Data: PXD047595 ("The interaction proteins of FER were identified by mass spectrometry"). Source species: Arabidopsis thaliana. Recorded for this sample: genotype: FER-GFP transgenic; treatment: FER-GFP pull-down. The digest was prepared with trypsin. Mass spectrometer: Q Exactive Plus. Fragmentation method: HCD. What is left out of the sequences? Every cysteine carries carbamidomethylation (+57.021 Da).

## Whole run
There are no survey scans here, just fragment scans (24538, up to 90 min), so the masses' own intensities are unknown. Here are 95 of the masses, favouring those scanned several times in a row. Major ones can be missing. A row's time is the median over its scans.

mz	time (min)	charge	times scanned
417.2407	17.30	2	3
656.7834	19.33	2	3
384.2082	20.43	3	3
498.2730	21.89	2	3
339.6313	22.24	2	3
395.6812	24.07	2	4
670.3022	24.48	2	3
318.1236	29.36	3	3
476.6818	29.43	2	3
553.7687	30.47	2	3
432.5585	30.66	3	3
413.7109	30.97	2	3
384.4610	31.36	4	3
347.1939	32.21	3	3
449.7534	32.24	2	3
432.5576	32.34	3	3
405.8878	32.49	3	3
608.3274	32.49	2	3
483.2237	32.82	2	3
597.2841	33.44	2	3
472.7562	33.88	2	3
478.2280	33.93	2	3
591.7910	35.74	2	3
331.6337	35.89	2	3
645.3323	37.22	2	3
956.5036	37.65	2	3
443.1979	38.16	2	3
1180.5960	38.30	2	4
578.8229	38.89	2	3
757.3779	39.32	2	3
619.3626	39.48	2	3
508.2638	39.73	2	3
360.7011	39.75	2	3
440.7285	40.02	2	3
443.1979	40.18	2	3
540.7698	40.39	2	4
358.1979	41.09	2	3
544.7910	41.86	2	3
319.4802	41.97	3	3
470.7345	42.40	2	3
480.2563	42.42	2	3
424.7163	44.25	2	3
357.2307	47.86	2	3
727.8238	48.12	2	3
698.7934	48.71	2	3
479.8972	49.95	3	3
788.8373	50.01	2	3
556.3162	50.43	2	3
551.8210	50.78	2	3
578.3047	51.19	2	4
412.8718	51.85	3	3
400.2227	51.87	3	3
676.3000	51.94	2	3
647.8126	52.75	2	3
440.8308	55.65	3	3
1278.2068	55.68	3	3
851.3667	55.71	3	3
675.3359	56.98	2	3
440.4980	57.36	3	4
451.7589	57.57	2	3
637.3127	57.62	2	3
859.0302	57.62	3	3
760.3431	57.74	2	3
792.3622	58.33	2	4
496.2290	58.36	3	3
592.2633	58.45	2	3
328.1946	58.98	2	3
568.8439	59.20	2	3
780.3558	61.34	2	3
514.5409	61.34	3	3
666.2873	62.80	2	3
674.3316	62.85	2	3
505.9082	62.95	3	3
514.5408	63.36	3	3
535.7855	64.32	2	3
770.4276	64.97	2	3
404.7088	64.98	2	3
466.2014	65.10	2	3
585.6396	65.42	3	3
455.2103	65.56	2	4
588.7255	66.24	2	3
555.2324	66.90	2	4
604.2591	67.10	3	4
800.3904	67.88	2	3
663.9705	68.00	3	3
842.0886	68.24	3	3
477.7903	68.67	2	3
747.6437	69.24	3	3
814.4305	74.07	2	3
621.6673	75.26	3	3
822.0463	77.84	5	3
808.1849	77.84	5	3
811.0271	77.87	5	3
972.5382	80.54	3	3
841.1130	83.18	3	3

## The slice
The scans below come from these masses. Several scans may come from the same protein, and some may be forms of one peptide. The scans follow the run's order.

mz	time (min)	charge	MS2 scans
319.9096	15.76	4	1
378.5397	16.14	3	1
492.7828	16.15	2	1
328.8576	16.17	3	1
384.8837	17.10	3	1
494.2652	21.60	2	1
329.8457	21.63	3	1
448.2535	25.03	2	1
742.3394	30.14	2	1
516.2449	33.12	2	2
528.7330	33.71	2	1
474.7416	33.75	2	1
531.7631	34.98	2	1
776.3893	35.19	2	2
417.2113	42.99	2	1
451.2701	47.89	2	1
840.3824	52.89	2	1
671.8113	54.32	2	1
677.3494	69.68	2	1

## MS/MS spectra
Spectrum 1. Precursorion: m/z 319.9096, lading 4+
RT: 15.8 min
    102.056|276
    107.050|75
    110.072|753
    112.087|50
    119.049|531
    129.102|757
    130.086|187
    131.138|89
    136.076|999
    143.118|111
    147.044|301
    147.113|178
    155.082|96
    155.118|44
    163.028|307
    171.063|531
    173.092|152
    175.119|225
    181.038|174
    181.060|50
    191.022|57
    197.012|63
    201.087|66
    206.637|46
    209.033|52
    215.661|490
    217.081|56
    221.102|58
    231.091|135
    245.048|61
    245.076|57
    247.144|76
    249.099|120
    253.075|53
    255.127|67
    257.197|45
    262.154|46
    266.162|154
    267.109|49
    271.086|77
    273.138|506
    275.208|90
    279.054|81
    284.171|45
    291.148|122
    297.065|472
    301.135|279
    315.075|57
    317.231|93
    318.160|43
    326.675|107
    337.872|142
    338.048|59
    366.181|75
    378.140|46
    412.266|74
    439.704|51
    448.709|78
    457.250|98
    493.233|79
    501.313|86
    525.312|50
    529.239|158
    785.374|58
Best candidate: YKAEDEEHKK
P(correct): 99%
Not ruled out: none found
From: Heat shock 70 kDa protein 4 (HSP70-4, Q9LHA8)
Matched peaks:
147.11,y1+
275.21,y2+
412.27,y3+
206.64,y3++
785.37,y6+
493.23,y8++
129.10,y1-H2O+
130.09,y1-NH3+
257.20,y2-H2O+
262.15,y4-H2O++
326.68,y5-H2O++
448.71,y7-H2O++
102.06,Imm-E
110.07,Imm-H
136.08,Imm-Y

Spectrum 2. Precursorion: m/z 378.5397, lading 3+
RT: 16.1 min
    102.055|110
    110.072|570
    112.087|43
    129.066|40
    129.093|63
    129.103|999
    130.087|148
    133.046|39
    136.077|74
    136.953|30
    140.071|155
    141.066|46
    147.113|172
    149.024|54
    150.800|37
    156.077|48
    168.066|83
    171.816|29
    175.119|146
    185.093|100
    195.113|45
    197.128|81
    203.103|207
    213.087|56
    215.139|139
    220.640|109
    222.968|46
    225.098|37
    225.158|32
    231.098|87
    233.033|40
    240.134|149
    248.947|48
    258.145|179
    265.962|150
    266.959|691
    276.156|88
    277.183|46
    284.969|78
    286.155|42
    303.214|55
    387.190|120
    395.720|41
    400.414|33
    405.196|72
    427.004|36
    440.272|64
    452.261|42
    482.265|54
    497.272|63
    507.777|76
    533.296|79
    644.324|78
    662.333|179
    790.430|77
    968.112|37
Best candidate: TELKEKEEK
P(correct): 99%
Not ruled out: none found
From: Endoplasmic reticulum transmembrane protein (AXX17_At5g47330, A0A178UGN6)
Matched peaks:
147.11,y1+
276.16,y2+
405.20,y3+
203.10,y3++
533.30,y4+
662.33,y5+
790.43,y6+
395.72,y6++
452.26,y7++
231.10,b2+
129.10,y1-H2O+
130.09,y1-NH3+
258.15,y2-H2O+
387.19,y3-H2O+
644.32,y5-H2O+
507.78,y8-H2O++
213.09,b2-H2O+
102.06,Imm-E

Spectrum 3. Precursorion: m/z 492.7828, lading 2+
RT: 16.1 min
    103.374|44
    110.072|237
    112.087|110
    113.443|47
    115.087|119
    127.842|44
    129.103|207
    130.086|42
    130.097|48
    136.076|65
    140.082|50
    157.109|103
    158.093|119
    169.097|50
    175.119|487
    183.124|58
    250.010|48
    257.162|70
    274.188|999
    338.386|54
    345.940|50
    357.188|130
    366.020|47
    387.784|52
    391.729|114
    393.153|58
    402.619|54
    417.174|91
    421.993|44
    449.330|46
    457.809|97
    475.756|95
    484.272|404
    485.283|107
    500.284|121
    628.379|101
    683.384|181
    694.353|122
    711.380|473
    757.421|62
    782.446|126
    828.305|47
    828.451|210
Best candidate: RAEKPEVR
P(correct): 99%
Not ruled out: none found
From: Large ribosomal subunit protein eL24y (RPL24B, P38666) (or a close relative)
Matched peaks:
175.12,y1+
274.19,y2+
500.28,y4+
628.38,y5+
757.42,y6+
828.45,y7+
357.19,b3+
485.28,b4+
711.38,b6+
157.11,y1-H2O+
158.09,y1-NH3+
257.16,y2-NH3+
694.35,b6-NH3+
683.38,a6+
484.27,precursor-NH3++
112.09,Imm-R-NH3

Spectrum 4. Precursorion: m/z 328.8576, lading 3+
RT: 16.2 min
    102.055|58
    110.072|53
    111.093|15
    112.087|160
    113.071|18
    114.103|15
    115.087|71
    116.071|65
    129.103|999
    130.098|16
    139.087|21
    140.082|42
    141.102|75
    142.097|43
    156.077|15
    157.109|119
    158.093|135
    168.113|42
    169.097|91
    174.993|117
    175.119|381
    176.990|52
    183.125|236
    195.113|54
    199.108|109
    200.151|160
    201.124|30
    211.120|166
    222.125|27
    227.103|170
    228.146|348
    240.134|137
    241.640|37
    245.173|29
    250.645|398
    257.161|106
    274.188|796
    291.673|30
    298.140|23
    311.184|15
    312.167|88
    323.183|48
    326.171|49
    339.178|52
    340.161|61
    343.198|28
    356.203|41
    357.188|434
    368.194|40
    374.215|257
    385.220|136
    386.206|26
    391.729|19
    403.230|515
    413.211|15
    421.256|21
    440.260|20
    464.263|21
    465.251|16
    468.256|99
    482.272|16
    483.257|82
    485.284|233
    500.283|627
The same neutral mass as scan 3, in a different charge state and at about the same time. Shared peaks include that scan's b3+, b4+, y1+, y2+ and y4+.
Best candidate: RAEKPEVR
P(correct): 99%
Not ruled out: none found
From: Large ribosomal subunit protein eL24y (RPL24B, P38666) (or a close relative)
Matched peaks:
175.12,y1+
274.19,y2+
403.23,y3+
500.28,y4+
250.65,y4++
228.15,b2+
357.19,b3+
485.28,b4+
291.67,b5++
157.11,y1-H2O+
158.09,y1-NH3+
257.16,y2-NH3+
385.22,y3-H2O+
386.21,y3-NH3+
482.27,y4-H2O+
483.26,y4-NH3+
241.64,y4-H2O++
211.12,b2-NH3+
339.18,b3-H2O+
340.16,b3-NH3+
468.26,b4-NH3+
200.15,a2+
323.18,precursor-NH3+++
199.11,internal PE-CO
227.10,internal PE
326.17,internal PEV
102.06,Imm-E
112.09,Imm-R-NH3

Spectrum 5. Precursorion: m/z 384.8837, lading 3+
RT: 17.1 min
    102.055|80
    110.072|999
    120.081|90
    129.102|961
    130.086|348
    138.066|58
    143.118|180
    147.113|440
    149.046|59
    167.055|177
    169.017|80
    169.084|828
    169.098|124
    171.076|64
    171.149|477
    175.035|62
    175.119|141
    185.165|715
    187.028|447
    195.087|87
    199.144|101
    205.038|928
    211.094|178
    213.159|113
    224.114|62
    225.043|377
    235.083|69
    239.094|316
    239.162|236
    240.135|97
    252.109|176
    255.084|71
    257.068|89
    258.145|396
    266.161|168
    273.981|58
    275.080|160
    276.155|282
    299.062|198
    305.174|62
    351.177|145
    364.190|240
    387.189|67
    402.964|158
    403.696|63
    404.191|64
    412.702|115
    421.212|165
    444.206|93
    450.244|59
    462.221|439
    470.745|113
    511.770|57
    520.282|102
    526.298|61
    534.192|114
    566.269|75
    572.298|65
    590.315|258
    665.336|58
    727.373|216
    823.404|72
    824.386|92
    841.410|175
Best candidate: IVVNHKGEEK
P(correct): 99%
Not ruled out: none found
From: Heat shock 70 kDa protein 4 (HSP70-4, Q9LHA8)
Matched peaks:
147.11,y1+
276.16,y2+
462.22,y4+
590.32,y5+
727.37,y6+
364.19,y6++
841.41,y7+
421.21,y7++
470.75,y8++
520.28,y9++
213.16,b2+
129.10,y1-H2O+
130.09,y1-NH3+
258.15,y2-H2O+
387.19,y3-H2O+
444.21,y4-H2O+
572.30,y5-H2O+
823.40,y7-H2O+
824.39,y7-NH3+
412.70,y7-NH3++
511.77,y9-NH3++
185.17,a2+
171.15,internal VV-CO
199.14,internal VV
224.11,internal NH-CO
252.11,internal NH
266.16,internal HK
351.18,internal VNH
450.24,internal VVNH
102.06,Imm-E
110.07,Imm-H

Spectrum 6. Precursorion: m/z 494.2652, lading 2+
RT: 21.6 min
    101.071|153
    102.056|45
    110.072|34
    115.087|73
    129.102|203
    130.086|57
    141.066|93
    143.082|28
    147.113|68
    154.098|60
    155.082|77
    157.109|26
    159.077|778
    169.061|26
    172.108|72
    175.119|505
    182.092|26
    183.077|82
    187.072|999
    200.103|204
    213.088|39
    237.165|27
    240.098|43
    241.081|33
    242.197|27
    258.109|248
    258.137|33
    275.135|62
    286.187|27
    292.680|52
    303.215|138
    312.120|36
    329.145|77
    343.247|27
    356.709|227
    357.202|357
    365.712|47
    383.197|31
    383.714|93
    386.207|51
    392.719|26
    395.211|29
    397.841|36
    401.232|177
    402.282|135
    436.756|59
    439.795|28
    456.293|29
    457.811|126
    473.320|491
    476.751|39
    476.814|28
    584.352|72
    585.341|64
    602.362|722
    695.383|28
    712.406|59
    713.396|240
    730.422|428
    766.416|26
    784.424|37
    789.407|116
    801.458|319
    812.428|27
Best candidate: DAAQEAVKR
P(correct): 99%
Not ruled out: none found
From: Large ribosomal subunit protein eL24y (RPL24B, P38666) (or a close relative)
Matched peaks:
175.12,y1+
303.22,y2+
402.28,y3+
473.32,y4+
237.17,y4++
602.36,y5+
730.42,y6+
365.71,y6++
801.46,y7+
401.23,y7++
436.76,y8++
187.07,b2+
258.11,b3+
157.11,y1-H2O+
286.19,y2-NH3+
456.29,y4-NH3+
584.35,y5-H2O+
585.34,y5-NH3+
292.68,y5-H2O++
712.41,y6-H2O+
713.40,y6-NH3+
356.71,y6-H2O++
357.20,y6-NH3++
784.42,y7-NH3+
392.72,y7-NH3++
169.06,b2-H2O+
240.10,b3-H2O+
159.08,a2+
115.09,internal AA-CO
143.08,internal AA
172.11,internal AQ-CO
200.10,internal AQ
329.15,internal AQE
101.07,Imm-Q
102.06,Imm-E

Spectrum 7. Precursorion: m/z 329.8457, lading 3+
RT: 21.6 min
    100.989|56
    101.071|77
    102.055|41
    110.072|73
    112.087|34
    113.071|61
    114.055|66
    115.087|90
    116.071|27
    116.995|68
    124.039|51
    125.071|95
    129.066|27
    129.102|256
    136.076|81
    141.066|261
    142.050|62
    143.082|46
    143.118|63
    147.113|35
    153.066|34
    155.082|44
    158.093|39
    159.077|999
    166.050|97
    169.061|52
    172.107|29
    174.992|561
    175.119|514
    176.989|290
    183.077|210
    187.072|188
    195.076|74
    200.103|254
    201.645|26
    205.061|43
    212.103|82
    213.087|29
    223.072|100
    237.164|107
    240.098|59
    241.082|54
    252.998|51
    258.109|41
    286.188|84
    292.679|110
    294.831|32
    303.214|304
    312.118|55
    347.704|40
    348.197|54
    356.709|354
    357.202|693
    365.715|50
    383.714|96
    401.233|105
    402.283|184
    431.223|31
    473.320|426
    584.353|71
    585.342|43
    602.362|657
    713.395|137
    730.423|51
The same neutral mass as scan 6, at another charge and at about the same time. The peaks in common include that scan's y2+, y3+, y4+, y4++, y5+, y6+, y6++ and y7++.
Best candidate: DAAQEAVKR
P(correct): 99%
Not ruled out: none found
From: Large ribosomal subunit protein eL24y (RPL24B, P38666) (or a close relative)
Matched peaks:
175.12,y1+
303.21,y2+
402.28,y3+
201.65,y3++
473.32,y4+
237.16,y4++
602.36,y5+
730.42,y6+
365.72,y6++
401.23,y7++
187.07,b2+
258.11,b3+
158.09,y1-NH3+
286.19,y2-NH3+
584.35,y5-H2O+
585.34,y5-NH3+
292.68,y5-H2O++
713.40,y6-NH3+
356.71,y6-H2O++
357.20,y6-NH3++
169.06,b2-H2O+
240.10,b3-H2O+
159.08,a2+
115.09,internal AA-CO
143.08,internal AA
172.11,internal AQ-CO
200.10,internal AQ
101.07,Imm-Q
102.06,Imm-E
112.09,Imm-R-NH3

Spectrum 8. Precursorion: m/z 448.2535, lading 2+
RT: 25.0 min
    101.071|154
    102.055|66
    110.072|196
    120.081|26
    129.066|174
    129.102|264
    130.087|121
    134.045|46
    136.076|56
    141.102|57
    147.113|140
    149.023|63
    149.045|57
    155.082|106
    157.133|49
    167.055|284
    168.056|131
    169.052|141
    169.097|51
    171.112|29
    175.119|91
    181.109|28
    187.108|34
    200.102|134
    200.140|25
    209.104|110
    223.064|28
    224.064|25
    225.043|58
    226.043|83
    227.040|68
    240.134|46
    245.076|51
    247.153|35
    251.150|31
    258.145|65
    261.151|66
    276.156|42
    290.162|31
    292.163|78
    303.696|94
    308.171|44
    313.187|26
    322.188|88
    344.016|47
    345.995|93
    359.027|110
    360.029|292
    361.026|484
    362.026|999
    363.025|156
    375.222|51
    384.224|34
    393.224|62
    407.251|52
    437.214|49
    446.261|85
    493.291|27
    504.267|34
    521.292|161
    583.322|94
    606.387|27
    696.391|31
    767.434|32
Best candidate: GAALHAVEK
P(correct): 99%
Not ruled out: none found
From: Dihydrolipoyl dehydrogenase 2, chloroplastic (LPD2, F4JLP5) (or a close relative)
Matched peaks:
147.11,y1+
276.16,y2+
375.22,y3+
446.26,y4+
583.32,y5+
292.16,y5++
767.43,y7+
384.22,y7++
129.07,b2+
200.10,b3+
313.19,b4+
129.10,y1-H2O+
130.09,y1-NH3+
258.15,y2-H2O+
101.07,a2+
308.17,internal HAV
322.19,internal ALH
393.22,internal AALH
437.21,internal HAVE
102.06,Imm-E
110.07,Imm-H

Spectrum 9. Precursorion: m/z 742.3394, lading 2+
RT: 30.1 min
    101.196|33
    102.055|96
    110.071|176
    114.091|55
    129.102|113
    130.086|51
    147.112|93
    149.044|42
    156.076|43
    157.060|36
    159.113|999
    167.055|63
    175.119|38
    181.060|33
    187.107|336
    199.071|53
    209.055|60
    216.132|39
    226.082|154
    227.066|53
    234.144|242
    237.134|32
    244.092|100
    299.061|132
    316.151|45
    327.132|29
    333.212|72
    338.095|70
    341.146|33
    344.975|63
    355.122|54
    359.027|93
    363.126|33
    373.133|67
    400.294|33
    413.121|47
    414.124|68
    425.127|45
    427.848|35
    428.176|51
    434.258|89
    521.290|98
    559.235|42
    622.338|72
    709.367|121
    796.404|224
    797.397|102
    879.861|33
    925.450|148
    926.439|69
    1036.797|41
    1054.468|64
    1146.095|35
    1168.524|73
Best candidate: SVENEESSTSTVSK
P(correct): 99%
Not ruled out: none found
From: Uncharacterized protein F16M19.3 (F16M19.3, Q9CAN2)
Matched peaks:
147.11,y1+
234.14,y2+
333.21,y3+
434.26,y4+
521.29,y5+
622.34,y6+
709.37,y7+
796.40,y8+
925.45,y9+
1168.52,y11+
187.11,b2+
316.15,b3+
559.24,b5+
129.10,y1-H2O+
130.09,y1-NH3+
216.13,y2-H2O+
159.11,a2+
226.08,internal EN-H2O
244.09,internal EN
355.12,internal ENE-H2O
373.13,internal ENE
102.06,Imm-E

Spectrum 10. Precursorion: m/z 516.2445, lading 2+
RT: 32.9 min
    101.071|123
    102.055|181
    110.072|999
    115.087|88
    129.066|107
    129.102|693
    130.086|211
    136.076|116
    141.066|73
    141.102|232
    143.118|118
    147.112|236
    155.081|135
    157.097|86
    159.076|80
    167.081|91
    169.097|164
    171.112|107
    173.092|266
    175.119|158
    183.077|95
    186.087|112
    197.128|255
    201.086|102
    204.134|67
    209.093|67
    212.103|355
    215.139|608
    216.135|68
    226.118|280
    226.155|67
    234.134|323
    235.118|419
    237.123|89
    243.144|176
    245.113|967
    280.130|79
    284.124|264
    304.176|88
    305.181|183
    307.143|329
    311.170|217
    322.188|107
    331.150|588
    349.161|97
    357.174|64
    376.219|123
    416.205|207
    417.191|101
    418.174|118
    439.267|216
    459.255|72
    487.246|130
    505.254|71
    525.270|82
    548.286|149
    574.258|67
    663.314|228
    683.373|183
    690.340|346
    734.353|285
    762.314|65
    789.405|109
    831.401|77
Best candidate: EAPADLQCK
P(correct): 99%
Not ruled out: none found
From: Vesicle-associated protein 1-2 (PVA12, Q9SHC8)
Matched peaks:
147.11,y1+
307.14,y2+
548.29,y4+
663.31,y5+
734.35,y6+
831.40,y7+
416.21,y7++
201.09,b2+
129.10,y1-H2O+
130.09,y1-NH3+
417.19,y3-H2O+
418.17,y3-NH3+
183.08,b2-H2O+
280.13,b3-H2O+
102.06,a1+
173.09,a2+
101.07,Imm-Q

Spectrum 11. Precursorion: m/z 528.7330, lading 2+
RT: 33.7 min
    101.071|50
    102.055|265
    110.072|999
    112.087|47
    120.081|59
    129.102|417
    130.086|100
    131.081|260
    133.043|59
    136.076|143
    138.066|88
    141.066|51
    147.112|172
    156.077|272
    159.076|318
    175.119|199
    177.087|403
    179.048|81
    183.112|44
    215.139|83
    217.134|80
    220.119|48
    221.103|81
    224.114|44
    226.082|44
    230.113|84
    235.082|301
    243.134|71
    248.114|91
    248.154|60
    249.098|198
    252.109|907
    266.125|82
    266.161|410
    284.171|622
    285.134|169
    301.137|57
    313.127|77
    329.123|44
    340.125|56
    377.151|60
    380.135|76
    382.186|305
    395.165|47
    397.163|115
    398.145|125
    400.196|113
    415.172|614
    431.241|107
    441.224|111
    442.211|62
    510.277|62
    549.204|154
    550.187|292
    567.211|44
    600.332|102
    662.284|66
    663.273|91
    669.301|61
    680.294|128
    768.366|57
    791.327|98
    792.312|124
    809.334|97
Best candidate: QHEGDLEASA
P(correct): 99%
Not ruled out: none found
From: Large ribosomal subunit protein P3y (RPP3B, Q9LVC9)
Matched peaks:
177.09,y2+
791.33,y8+
266.13,b2+
395.17,b3+
567.21,b5+
680.29,b6+
809.33,b7+
159.08,y2-H2O+
230.11,y3-H2O+
248.11,b2-H2O+
249.10,b2-NH3+
377.15,b3-H2O+
549.20,b5-H2O+
550.19,b5-NH3+
662.28,b6-H2O+
663.27,b6-NH3+
792.31,b7-NH3+
101.07,a1+
102.06,Imm-E
110.07,Imm-H

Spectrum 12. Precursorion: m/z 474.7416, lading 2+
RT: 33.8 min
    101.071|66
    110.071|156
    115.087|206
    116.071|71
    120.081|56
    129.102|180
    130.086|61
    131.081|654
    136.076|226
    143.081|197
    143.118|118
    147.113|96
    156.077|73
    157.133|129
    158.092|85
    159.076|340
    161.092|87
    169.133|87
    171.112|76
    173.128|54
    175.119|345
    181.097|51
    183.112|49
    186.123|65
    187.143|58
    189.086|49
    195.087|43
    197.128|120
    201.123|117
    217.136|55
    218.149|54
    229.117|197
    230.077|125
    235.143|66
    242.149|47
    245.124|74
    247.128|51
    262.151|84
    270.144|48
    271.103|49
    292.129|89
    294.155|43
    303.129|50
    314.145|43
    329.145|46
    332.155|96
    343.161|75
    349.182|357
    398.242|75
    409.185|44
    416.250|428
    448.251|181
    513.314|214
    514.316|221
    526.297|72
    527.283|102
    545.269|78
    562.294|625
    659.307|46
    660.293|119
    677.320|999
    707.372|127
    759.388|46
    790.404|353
Best candidate: SAIDNVSSR
P(correct): 99%
Not ruled out: none found
From: hypothetical protein (AT9943_LOCUS19327, A0A7G2FF25)
Matched peaks:
175.12,y1+
262.15,y2+
349.18,y3+
448.25,y4+
562.29,y5+
677.32,y6+
790.40,y7+
159.08,b2+
158.09,y1-NH3+
245.12,y2-NH3+
332.16,y3-NH3+
545.27,y5-NH3+
659.31,y6-H2O+
660.29,y6-NH3+
131.08,a2+
201.12,internal ID-CO
229.12,internal ID
230.08,internal DN
329.15,internal DNV
343.16,internal IDN

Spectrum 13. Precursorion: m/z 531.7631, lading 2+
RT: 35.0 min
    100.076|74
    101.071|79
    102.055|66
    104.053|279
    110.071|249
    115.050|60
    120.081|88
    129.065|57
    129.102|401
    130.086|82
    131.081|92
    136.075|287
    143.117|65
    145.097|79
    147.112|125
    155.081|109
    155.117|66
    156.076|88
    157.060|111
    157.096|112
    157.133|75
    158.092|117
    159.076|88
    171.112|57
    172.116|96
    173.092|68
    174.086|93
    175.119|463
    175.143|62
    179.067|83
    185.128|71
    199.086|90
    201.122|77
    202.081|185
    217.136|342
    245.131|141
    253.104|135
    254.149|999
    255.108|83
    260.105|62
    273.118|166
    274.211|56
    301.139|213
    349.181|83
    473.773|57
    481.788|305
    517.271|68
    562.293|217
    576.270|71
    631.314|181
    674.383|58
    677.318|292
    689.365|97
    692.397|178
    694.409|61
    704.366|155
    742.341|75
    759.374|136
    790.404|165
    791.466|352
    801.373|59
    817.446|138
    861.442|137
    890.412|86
Relative to scan 12, the neutral mass is about 114.04 Da heavier. Shared peaks include that scan's y1+, y3+, y5+, y6+ and y7+. Moved by the same mass: that scan's b2+ to 273.12 (b3+ here).
Best candidate: NSAIDNVSSR
P(correct): 99%
Not ruled out: none found
From: hypothetical protein (AT9943_LOCUS19327, A0A7G2FF25)
Matched peaks:
175.12,y1+
349.18,y3+
562.29,y5+
677.32,y6+
790.40,y7+
861.44,y8+
202.08,b2+
273.12,b3+
801.37,b8+
158.09,y1-NH3+
255.11,b3-H2O+
174.09,a2+

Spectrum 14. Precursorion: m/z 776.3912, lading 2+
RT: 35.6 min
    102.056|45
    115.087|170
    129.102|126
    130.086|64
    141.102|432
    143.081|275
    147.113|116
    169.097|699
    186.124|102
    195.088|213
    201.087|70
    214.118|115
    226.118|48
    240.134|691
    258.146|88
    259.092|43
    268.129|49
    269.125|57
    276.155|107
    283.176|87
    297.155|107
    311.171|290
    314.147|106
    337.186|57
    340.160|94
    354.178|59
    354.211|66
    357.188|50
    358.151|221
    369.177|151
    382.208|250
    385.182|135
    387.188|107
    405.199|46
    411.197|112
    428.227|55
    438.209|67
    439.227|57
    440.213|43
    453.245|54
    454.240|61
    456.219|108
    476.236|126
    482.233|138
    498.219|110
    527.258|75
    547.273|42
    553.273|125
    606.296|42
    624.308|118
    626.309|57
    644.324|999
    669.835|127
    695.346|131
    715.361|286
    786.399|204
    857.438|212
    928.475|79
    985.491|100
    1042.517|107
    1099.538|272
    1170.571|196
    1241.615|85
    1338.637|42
Best candidate: AAPAAGGGAAAAAPAAEEK
P(correct): 99%
Not ruled out: none found
From: Pyruvate dehydrogenase E1 component subunit alpha (AT9943_LOCUS7, A0A7G2DRX4)
Matched peaks:
147.11,y1+
276.16,y2+
405.20,y3+
476.24,y4+
547.27,y5+
644.32,y6+
715.36,y7+
786.40,y8+
857.44,y9+
928.48,y10+
1170.57,y14+
1241.62,y15+
143.08,b2+
240.13,b3+
311.17,b4+
382.21,b5+
439.23,b6+
553.27,b8+
624.31,b9+
695.35,b10+
129.10,y1-H2O+
130.09,y1-NH3+
258.15,y2-H2O+
387.19,y3-H2O+
626.31,y6-H2O+
606.30,b9-H2O+
115.09,a2+
283.18,a4+
354.21,a5+
141.10,internal AP-CO
169.10,internal AP
201.09,internal AE
214.12,internal AAA
259.09,internal EE
297.16,internal PAAG
354.18,internal PAAGG
369.18,internal PAAE
411.20,internal PAAGGG
498.22,internal PAAEE
102.06,Imm-E

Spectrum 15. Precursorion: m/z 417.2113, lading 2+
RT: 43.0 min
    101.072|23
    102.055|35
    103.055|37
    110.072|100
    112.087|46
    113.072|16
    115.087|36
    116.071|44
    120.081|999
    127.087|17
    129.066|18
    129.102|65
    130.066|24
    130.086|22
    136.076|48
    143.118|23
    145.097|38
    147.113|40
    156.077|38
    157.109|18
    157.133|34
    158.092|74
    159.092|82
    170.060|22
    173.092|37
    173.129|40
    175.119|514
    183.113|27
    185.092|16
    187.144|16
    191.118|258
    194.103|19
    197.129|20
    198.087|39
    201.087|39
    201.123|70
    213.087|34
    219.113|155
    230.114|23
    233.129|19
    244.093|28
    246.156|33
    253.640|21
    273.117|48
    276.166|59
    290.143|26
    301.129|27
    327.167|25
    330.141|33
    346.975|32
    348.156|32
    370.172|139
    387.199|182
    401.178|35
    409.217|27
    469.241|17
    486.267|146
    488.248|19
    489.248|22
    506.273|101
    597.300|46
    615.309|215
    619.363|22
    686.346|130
Best candidate: FAEVPDR
P(correct): 99%
Not ruled out: none found
From: Large ribosomal subunit protein bL17c (RPL17, Q9M385)
Matched peaks:
175.12,y1+
290.14,y2+
387.20,y3+
486.27,y4+
615.31,y5+
686.35,y6+
219.11,b2+
348.16,b3+
157.11,y1-H2O+
158.09,y1-NH3+
273.12,y2-NH3+
370.17,y3-NH3+
469.24,y4-NH3+
597.30,y5-H2O+
191.12,a2+
173.09,internal AE-CO
185.09,internal PD-CO
197.13,internal VP
201.09,internal AE
213.09,internal PD
102.06,Imm-E
112.09,Imm-R-NH3
120.08,Imm-F

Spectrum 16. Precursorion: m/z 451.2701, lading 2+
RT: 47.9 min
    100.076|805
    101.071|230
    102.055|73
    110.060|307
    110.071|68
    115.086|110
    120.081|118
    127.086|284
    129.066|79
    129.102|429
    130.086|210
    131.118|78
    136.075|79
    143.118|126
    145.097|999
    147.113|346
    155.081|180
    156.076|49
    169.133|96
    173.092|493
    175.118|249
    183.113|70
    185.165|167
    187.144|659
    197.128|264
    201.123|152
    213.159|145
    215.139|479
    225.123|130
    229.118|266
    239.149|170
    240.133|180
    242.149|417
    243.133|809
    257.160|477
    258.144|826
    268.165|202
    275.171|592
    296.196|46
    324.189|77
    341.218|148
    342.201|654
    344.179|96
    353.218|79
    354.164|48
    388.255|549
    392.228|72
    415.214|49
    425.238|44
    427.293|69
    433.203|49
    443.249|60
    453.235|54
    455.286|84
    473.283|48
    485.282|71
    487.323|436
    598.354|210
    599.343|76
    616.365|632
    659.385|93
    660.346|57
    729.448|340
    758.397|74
Best candidate: ATLEVIQK
P(correct): 99%
Not ruled out: none found
From: Large ribosomal subunit protein eL24y (RPL24B, P38666) (or a close relative)
Matched peaks:
147.11,y1+
275.17,y2+
388.26,y3+
487.32,y4+
616.37,y5+
729.45,y6+
173.09,b2+
415.21,b4+
129.10,y1-H2O+
130.09,y1-NH3+
257.16,y2-H2O+
258.14,y2-NH3+
598.35,y5-H2O+
599.34,y5-NH3+
155.08,b2-H2O+
268.17,b3-H2O+
145.10,a2+
324.19,internal LEV-H2O
341.22,internal VIQ
342.20,internal LEV
344.18,internal TLE
443.25,internal TLEV
455.29,internal LEVI
101.07,Imm-Q
102.06,Imm-E

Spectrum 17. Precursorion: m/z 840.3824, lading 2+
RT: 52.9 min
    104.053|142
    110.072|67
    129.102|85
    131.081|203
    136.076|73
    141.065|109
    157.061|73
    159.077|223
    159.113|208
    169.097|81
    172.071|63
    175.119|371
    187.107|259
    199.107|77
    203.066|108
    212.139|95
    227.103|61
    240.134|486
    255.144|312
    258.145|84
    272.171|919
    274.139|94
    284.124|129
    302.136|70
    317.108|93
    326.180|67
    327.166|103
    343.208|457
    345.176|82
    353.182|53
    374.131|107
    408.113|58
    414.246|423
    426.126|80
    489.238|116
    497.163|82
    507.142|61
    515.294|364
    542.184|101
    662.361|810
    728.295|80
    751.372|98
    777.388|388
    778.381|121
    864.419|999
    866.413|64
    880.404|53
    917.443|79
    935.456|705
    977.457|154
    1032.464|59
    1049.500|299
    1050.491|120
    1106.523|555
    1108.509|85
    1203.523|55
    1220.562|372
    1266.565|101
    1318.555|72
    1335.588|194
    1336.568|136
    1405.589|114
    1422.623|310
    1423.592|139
Best candidate: ASVSDNGNASDFTAAPR
P(correct): 99%
Not ruled out: none found
From: Vesicle-associated protein 1-2 (PVA12, Q9SHC8)
Matched peaks:
175.12,y1+
272.17,y2+
343.21,y3+
414.25,y4+
515.29,y5+
662.36,y6+
777.39,y7+
864.42,y8+
935.46,y9+
1049.50,y10+
1106.52,y11+
1220.56,y12+
1335.59,y13+
1422.62,y14+
159.08,b2+
258.15,b3+
345.18,b4+
255.14,y2-NH3+
326.18,y3-NH3+
917.44,y9-H2O+
1032.46,y10-NH3+
1318.56,y13-NH3+
1405.59,y14-NH3+
141.07,b2-H2O+
240.13,b3-H2O+
327.17,b4-H2O+
131.08,a2+
159.11,internal SV-CO
169.10,internal AP
172.07,internal NG
187.11,internal SV
203.07,internal SD
274.14,internal SVS
284.12,internal VSD-H2O
302.14,internal VSD
317.11,internal SDN
374.13,internal SDNG

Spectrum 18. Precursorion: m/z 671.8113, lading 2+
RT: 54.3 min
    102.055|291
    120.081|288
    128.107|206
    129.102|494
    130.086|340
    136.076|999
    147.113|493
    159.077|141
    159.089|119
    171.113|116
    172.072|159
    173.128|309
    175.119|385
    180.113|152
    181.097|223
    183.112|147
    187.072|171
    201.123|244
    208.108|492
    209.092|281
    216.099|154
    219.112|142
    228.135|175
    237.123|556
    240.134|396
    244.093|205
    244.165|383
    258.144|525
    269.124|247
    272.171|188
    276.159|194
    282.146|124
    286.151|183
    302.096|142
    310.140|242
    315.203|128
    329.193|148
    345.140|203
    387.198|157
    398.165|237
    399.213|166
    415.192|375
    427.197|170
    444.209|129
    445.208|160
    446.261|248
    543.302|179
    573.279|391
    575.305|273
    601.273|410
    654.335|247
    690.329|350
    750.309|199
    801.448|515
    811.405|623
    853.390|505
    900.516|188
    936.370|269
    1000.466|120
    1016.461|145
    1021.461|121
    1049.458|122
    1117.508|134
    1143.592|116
Best candidate: QPTYYDEGLEK
P(correct): 99%
Not ruled out: none found
From: hypothetical protein (AT9943_LOCUS19327, A0A7G2FF25)
Matched peaks:
147.11,y1+
276.16,y2+
446.26,y4+
575.31,y5+
690.33,y6+
853.39,y7+
427.20,y7++
1016.46,y8+
1117.51,y9+
129.10,y1-H2O+
130.09,y1-NH3+
258.14,y2-H2O+
208.11,b2-H2O+
209.09,b2-NH3+
310.14,b3-NH3+
750.31,b6-H2O+
936.37,b8-H2O+
1049.46,b9-H2O+
302.10,internal DEG
102.06,Imm-E
136.08,Imm-Y

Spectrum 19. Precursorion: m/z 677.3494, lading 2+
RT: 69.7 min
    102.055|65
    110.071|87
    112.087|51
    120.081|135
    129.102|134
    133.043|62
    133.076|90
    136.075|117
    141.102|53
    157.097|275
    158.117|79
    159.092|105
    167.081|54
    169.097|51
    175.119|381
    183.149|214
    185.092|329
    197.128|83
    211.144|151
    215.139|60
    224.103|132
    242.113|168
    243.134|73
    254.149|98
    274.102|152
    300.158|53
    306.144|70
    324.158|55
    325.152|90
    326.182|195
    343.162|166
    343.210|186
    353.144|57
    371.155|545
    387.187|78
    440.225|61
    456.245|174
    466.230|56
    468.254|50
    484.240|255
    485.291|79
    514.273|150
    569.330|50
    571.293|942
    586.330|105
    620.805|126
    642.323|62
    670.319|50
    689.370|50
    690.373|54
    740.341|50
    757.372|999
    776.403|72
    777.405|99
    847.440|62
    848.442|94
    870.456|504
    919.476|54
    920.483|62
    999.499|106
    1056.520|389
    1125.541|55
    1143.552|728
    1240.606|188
Best candidate: IPSGELWGGNPAR
P(correct): 99%
Not ruled out: none found
From: Gamma carbonic anhydrase-like 2, mitochondrial (GAMMACAL2, Q9SMN1) (or a close relative)
Matched peaks:
175.12,y1+
343.21,y3+
514.27,y5+
571.29,y6+
757.37,y7+
870.46,y8+
999.50,y9+
1056.52,y10+
1143.55,y11+
1240.61,y12+
620.81,y12++
211.14,b2+
484.24,b5+
326.18,y3-NH3+
440.23,y4-NH3+
740.34,y7-NH3+
1125.54,y11-H2O+
466.23,b5-H2O+
183.15,a2+
456.25,a5+
141.10,internal PA-CO
157.10,internal PS-CO
167.08,internal PS-H2O
169.10,internal PA
185.09,internal PS
215.14,internal EL-CO
224.10,internal PSG-H2O
242.11,internal PSG
243.13,internal EL
274.10,internal SGE
300.16,internal GEL
371.16,internal PSGE
387.19,internal SGEL
670.32,internal PSGELW
102.06,Imm-E
112.09,Imm-R-NH3
159.09,Imm-W

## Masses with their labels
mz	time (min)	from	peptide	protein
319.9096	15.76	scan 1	YKAEDEEHKK	HSP70-4
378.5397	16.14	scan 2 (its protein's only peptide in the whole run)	TELKEKEEK	Endoplasmic reticulum transmembrane protein (A0A178UGN6) (rests on one peptide)
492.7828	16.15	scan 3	RAEKPEVR	RPL24B (or a close relative)
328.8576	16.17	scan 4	RAEKPEVR	RPL24B (or a close relative)
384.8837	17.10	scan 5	IVVNHKGEEK	HSP70-4
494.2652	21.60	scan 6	DAAQEAVKR	RPL24B (or a close relative)
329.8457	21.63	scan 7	DAAQEAVKR	RPL24B (or a close relative)
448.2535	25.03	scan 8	GAALHAVEK	LPD2 (or a close relative)
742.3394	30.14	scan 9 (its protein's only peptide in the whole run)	SVENEESSTSTVSK	F16M19.3 (rests on one peptide)
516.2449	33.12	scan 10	EAPADLQCK	PVA12
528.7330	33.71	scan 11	QHEGDLEASA	RPP3B
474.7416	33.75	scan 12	SAIDNVSSR	hypothetical protein (A0A7G2FF25)
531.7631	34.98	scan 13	NSAIDNVSSR	hypothetical protein (A0A7G2FF25)
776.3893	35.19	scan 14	AAPAAGGGAAAAAPAAEEK	Pyruvate dehydrogenase E1 component subunit alpha (A0A7G2DRX4)
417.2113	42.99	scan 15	FAEVPDR	RPL17
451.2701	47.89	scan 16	ATLEVIQK	RPL24B (or a close relative)
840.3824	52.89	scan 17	ASVSDNGNASDFTAAPR	PVA12
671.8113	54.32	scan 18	QPTYYDEGLEK	hypothetical protein (A0A7G2FF25)
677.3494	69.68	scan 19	IPSGELWGGNPAR	GAMMACAL2 (or a close relative)

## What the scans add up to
- Scans 1 and 5: 2 peptides of Heat shock 70 kDa protein 4 (HSP70-4, Q9LHA8). These scans cover residues 107-116 and 531-540 of its 650 residues.
- Scans 3, 4, 6, 7 and 16: 3 peptides of Large ribosomal subunit protein eL24y (RPL24B, P38666). These scans cover residues 64-72, 88-95 and 97-104 of its 163 residues. Each could also come from a close relative.
- Scans 10 and 17: 2 peptides of Vesicle-associated protein 1-2 (PVA12, Q9SHC8). These scans cover residues 75-83 and 146-162 of its 239 residues.
- Scans 12, 13 and 18: 3 peptides of hypothetical protein (AT9943_LOCUS19327, A0A7G2FF25). These scans cover residues 1367-1377 and 1390-1399 of its 1424 residues.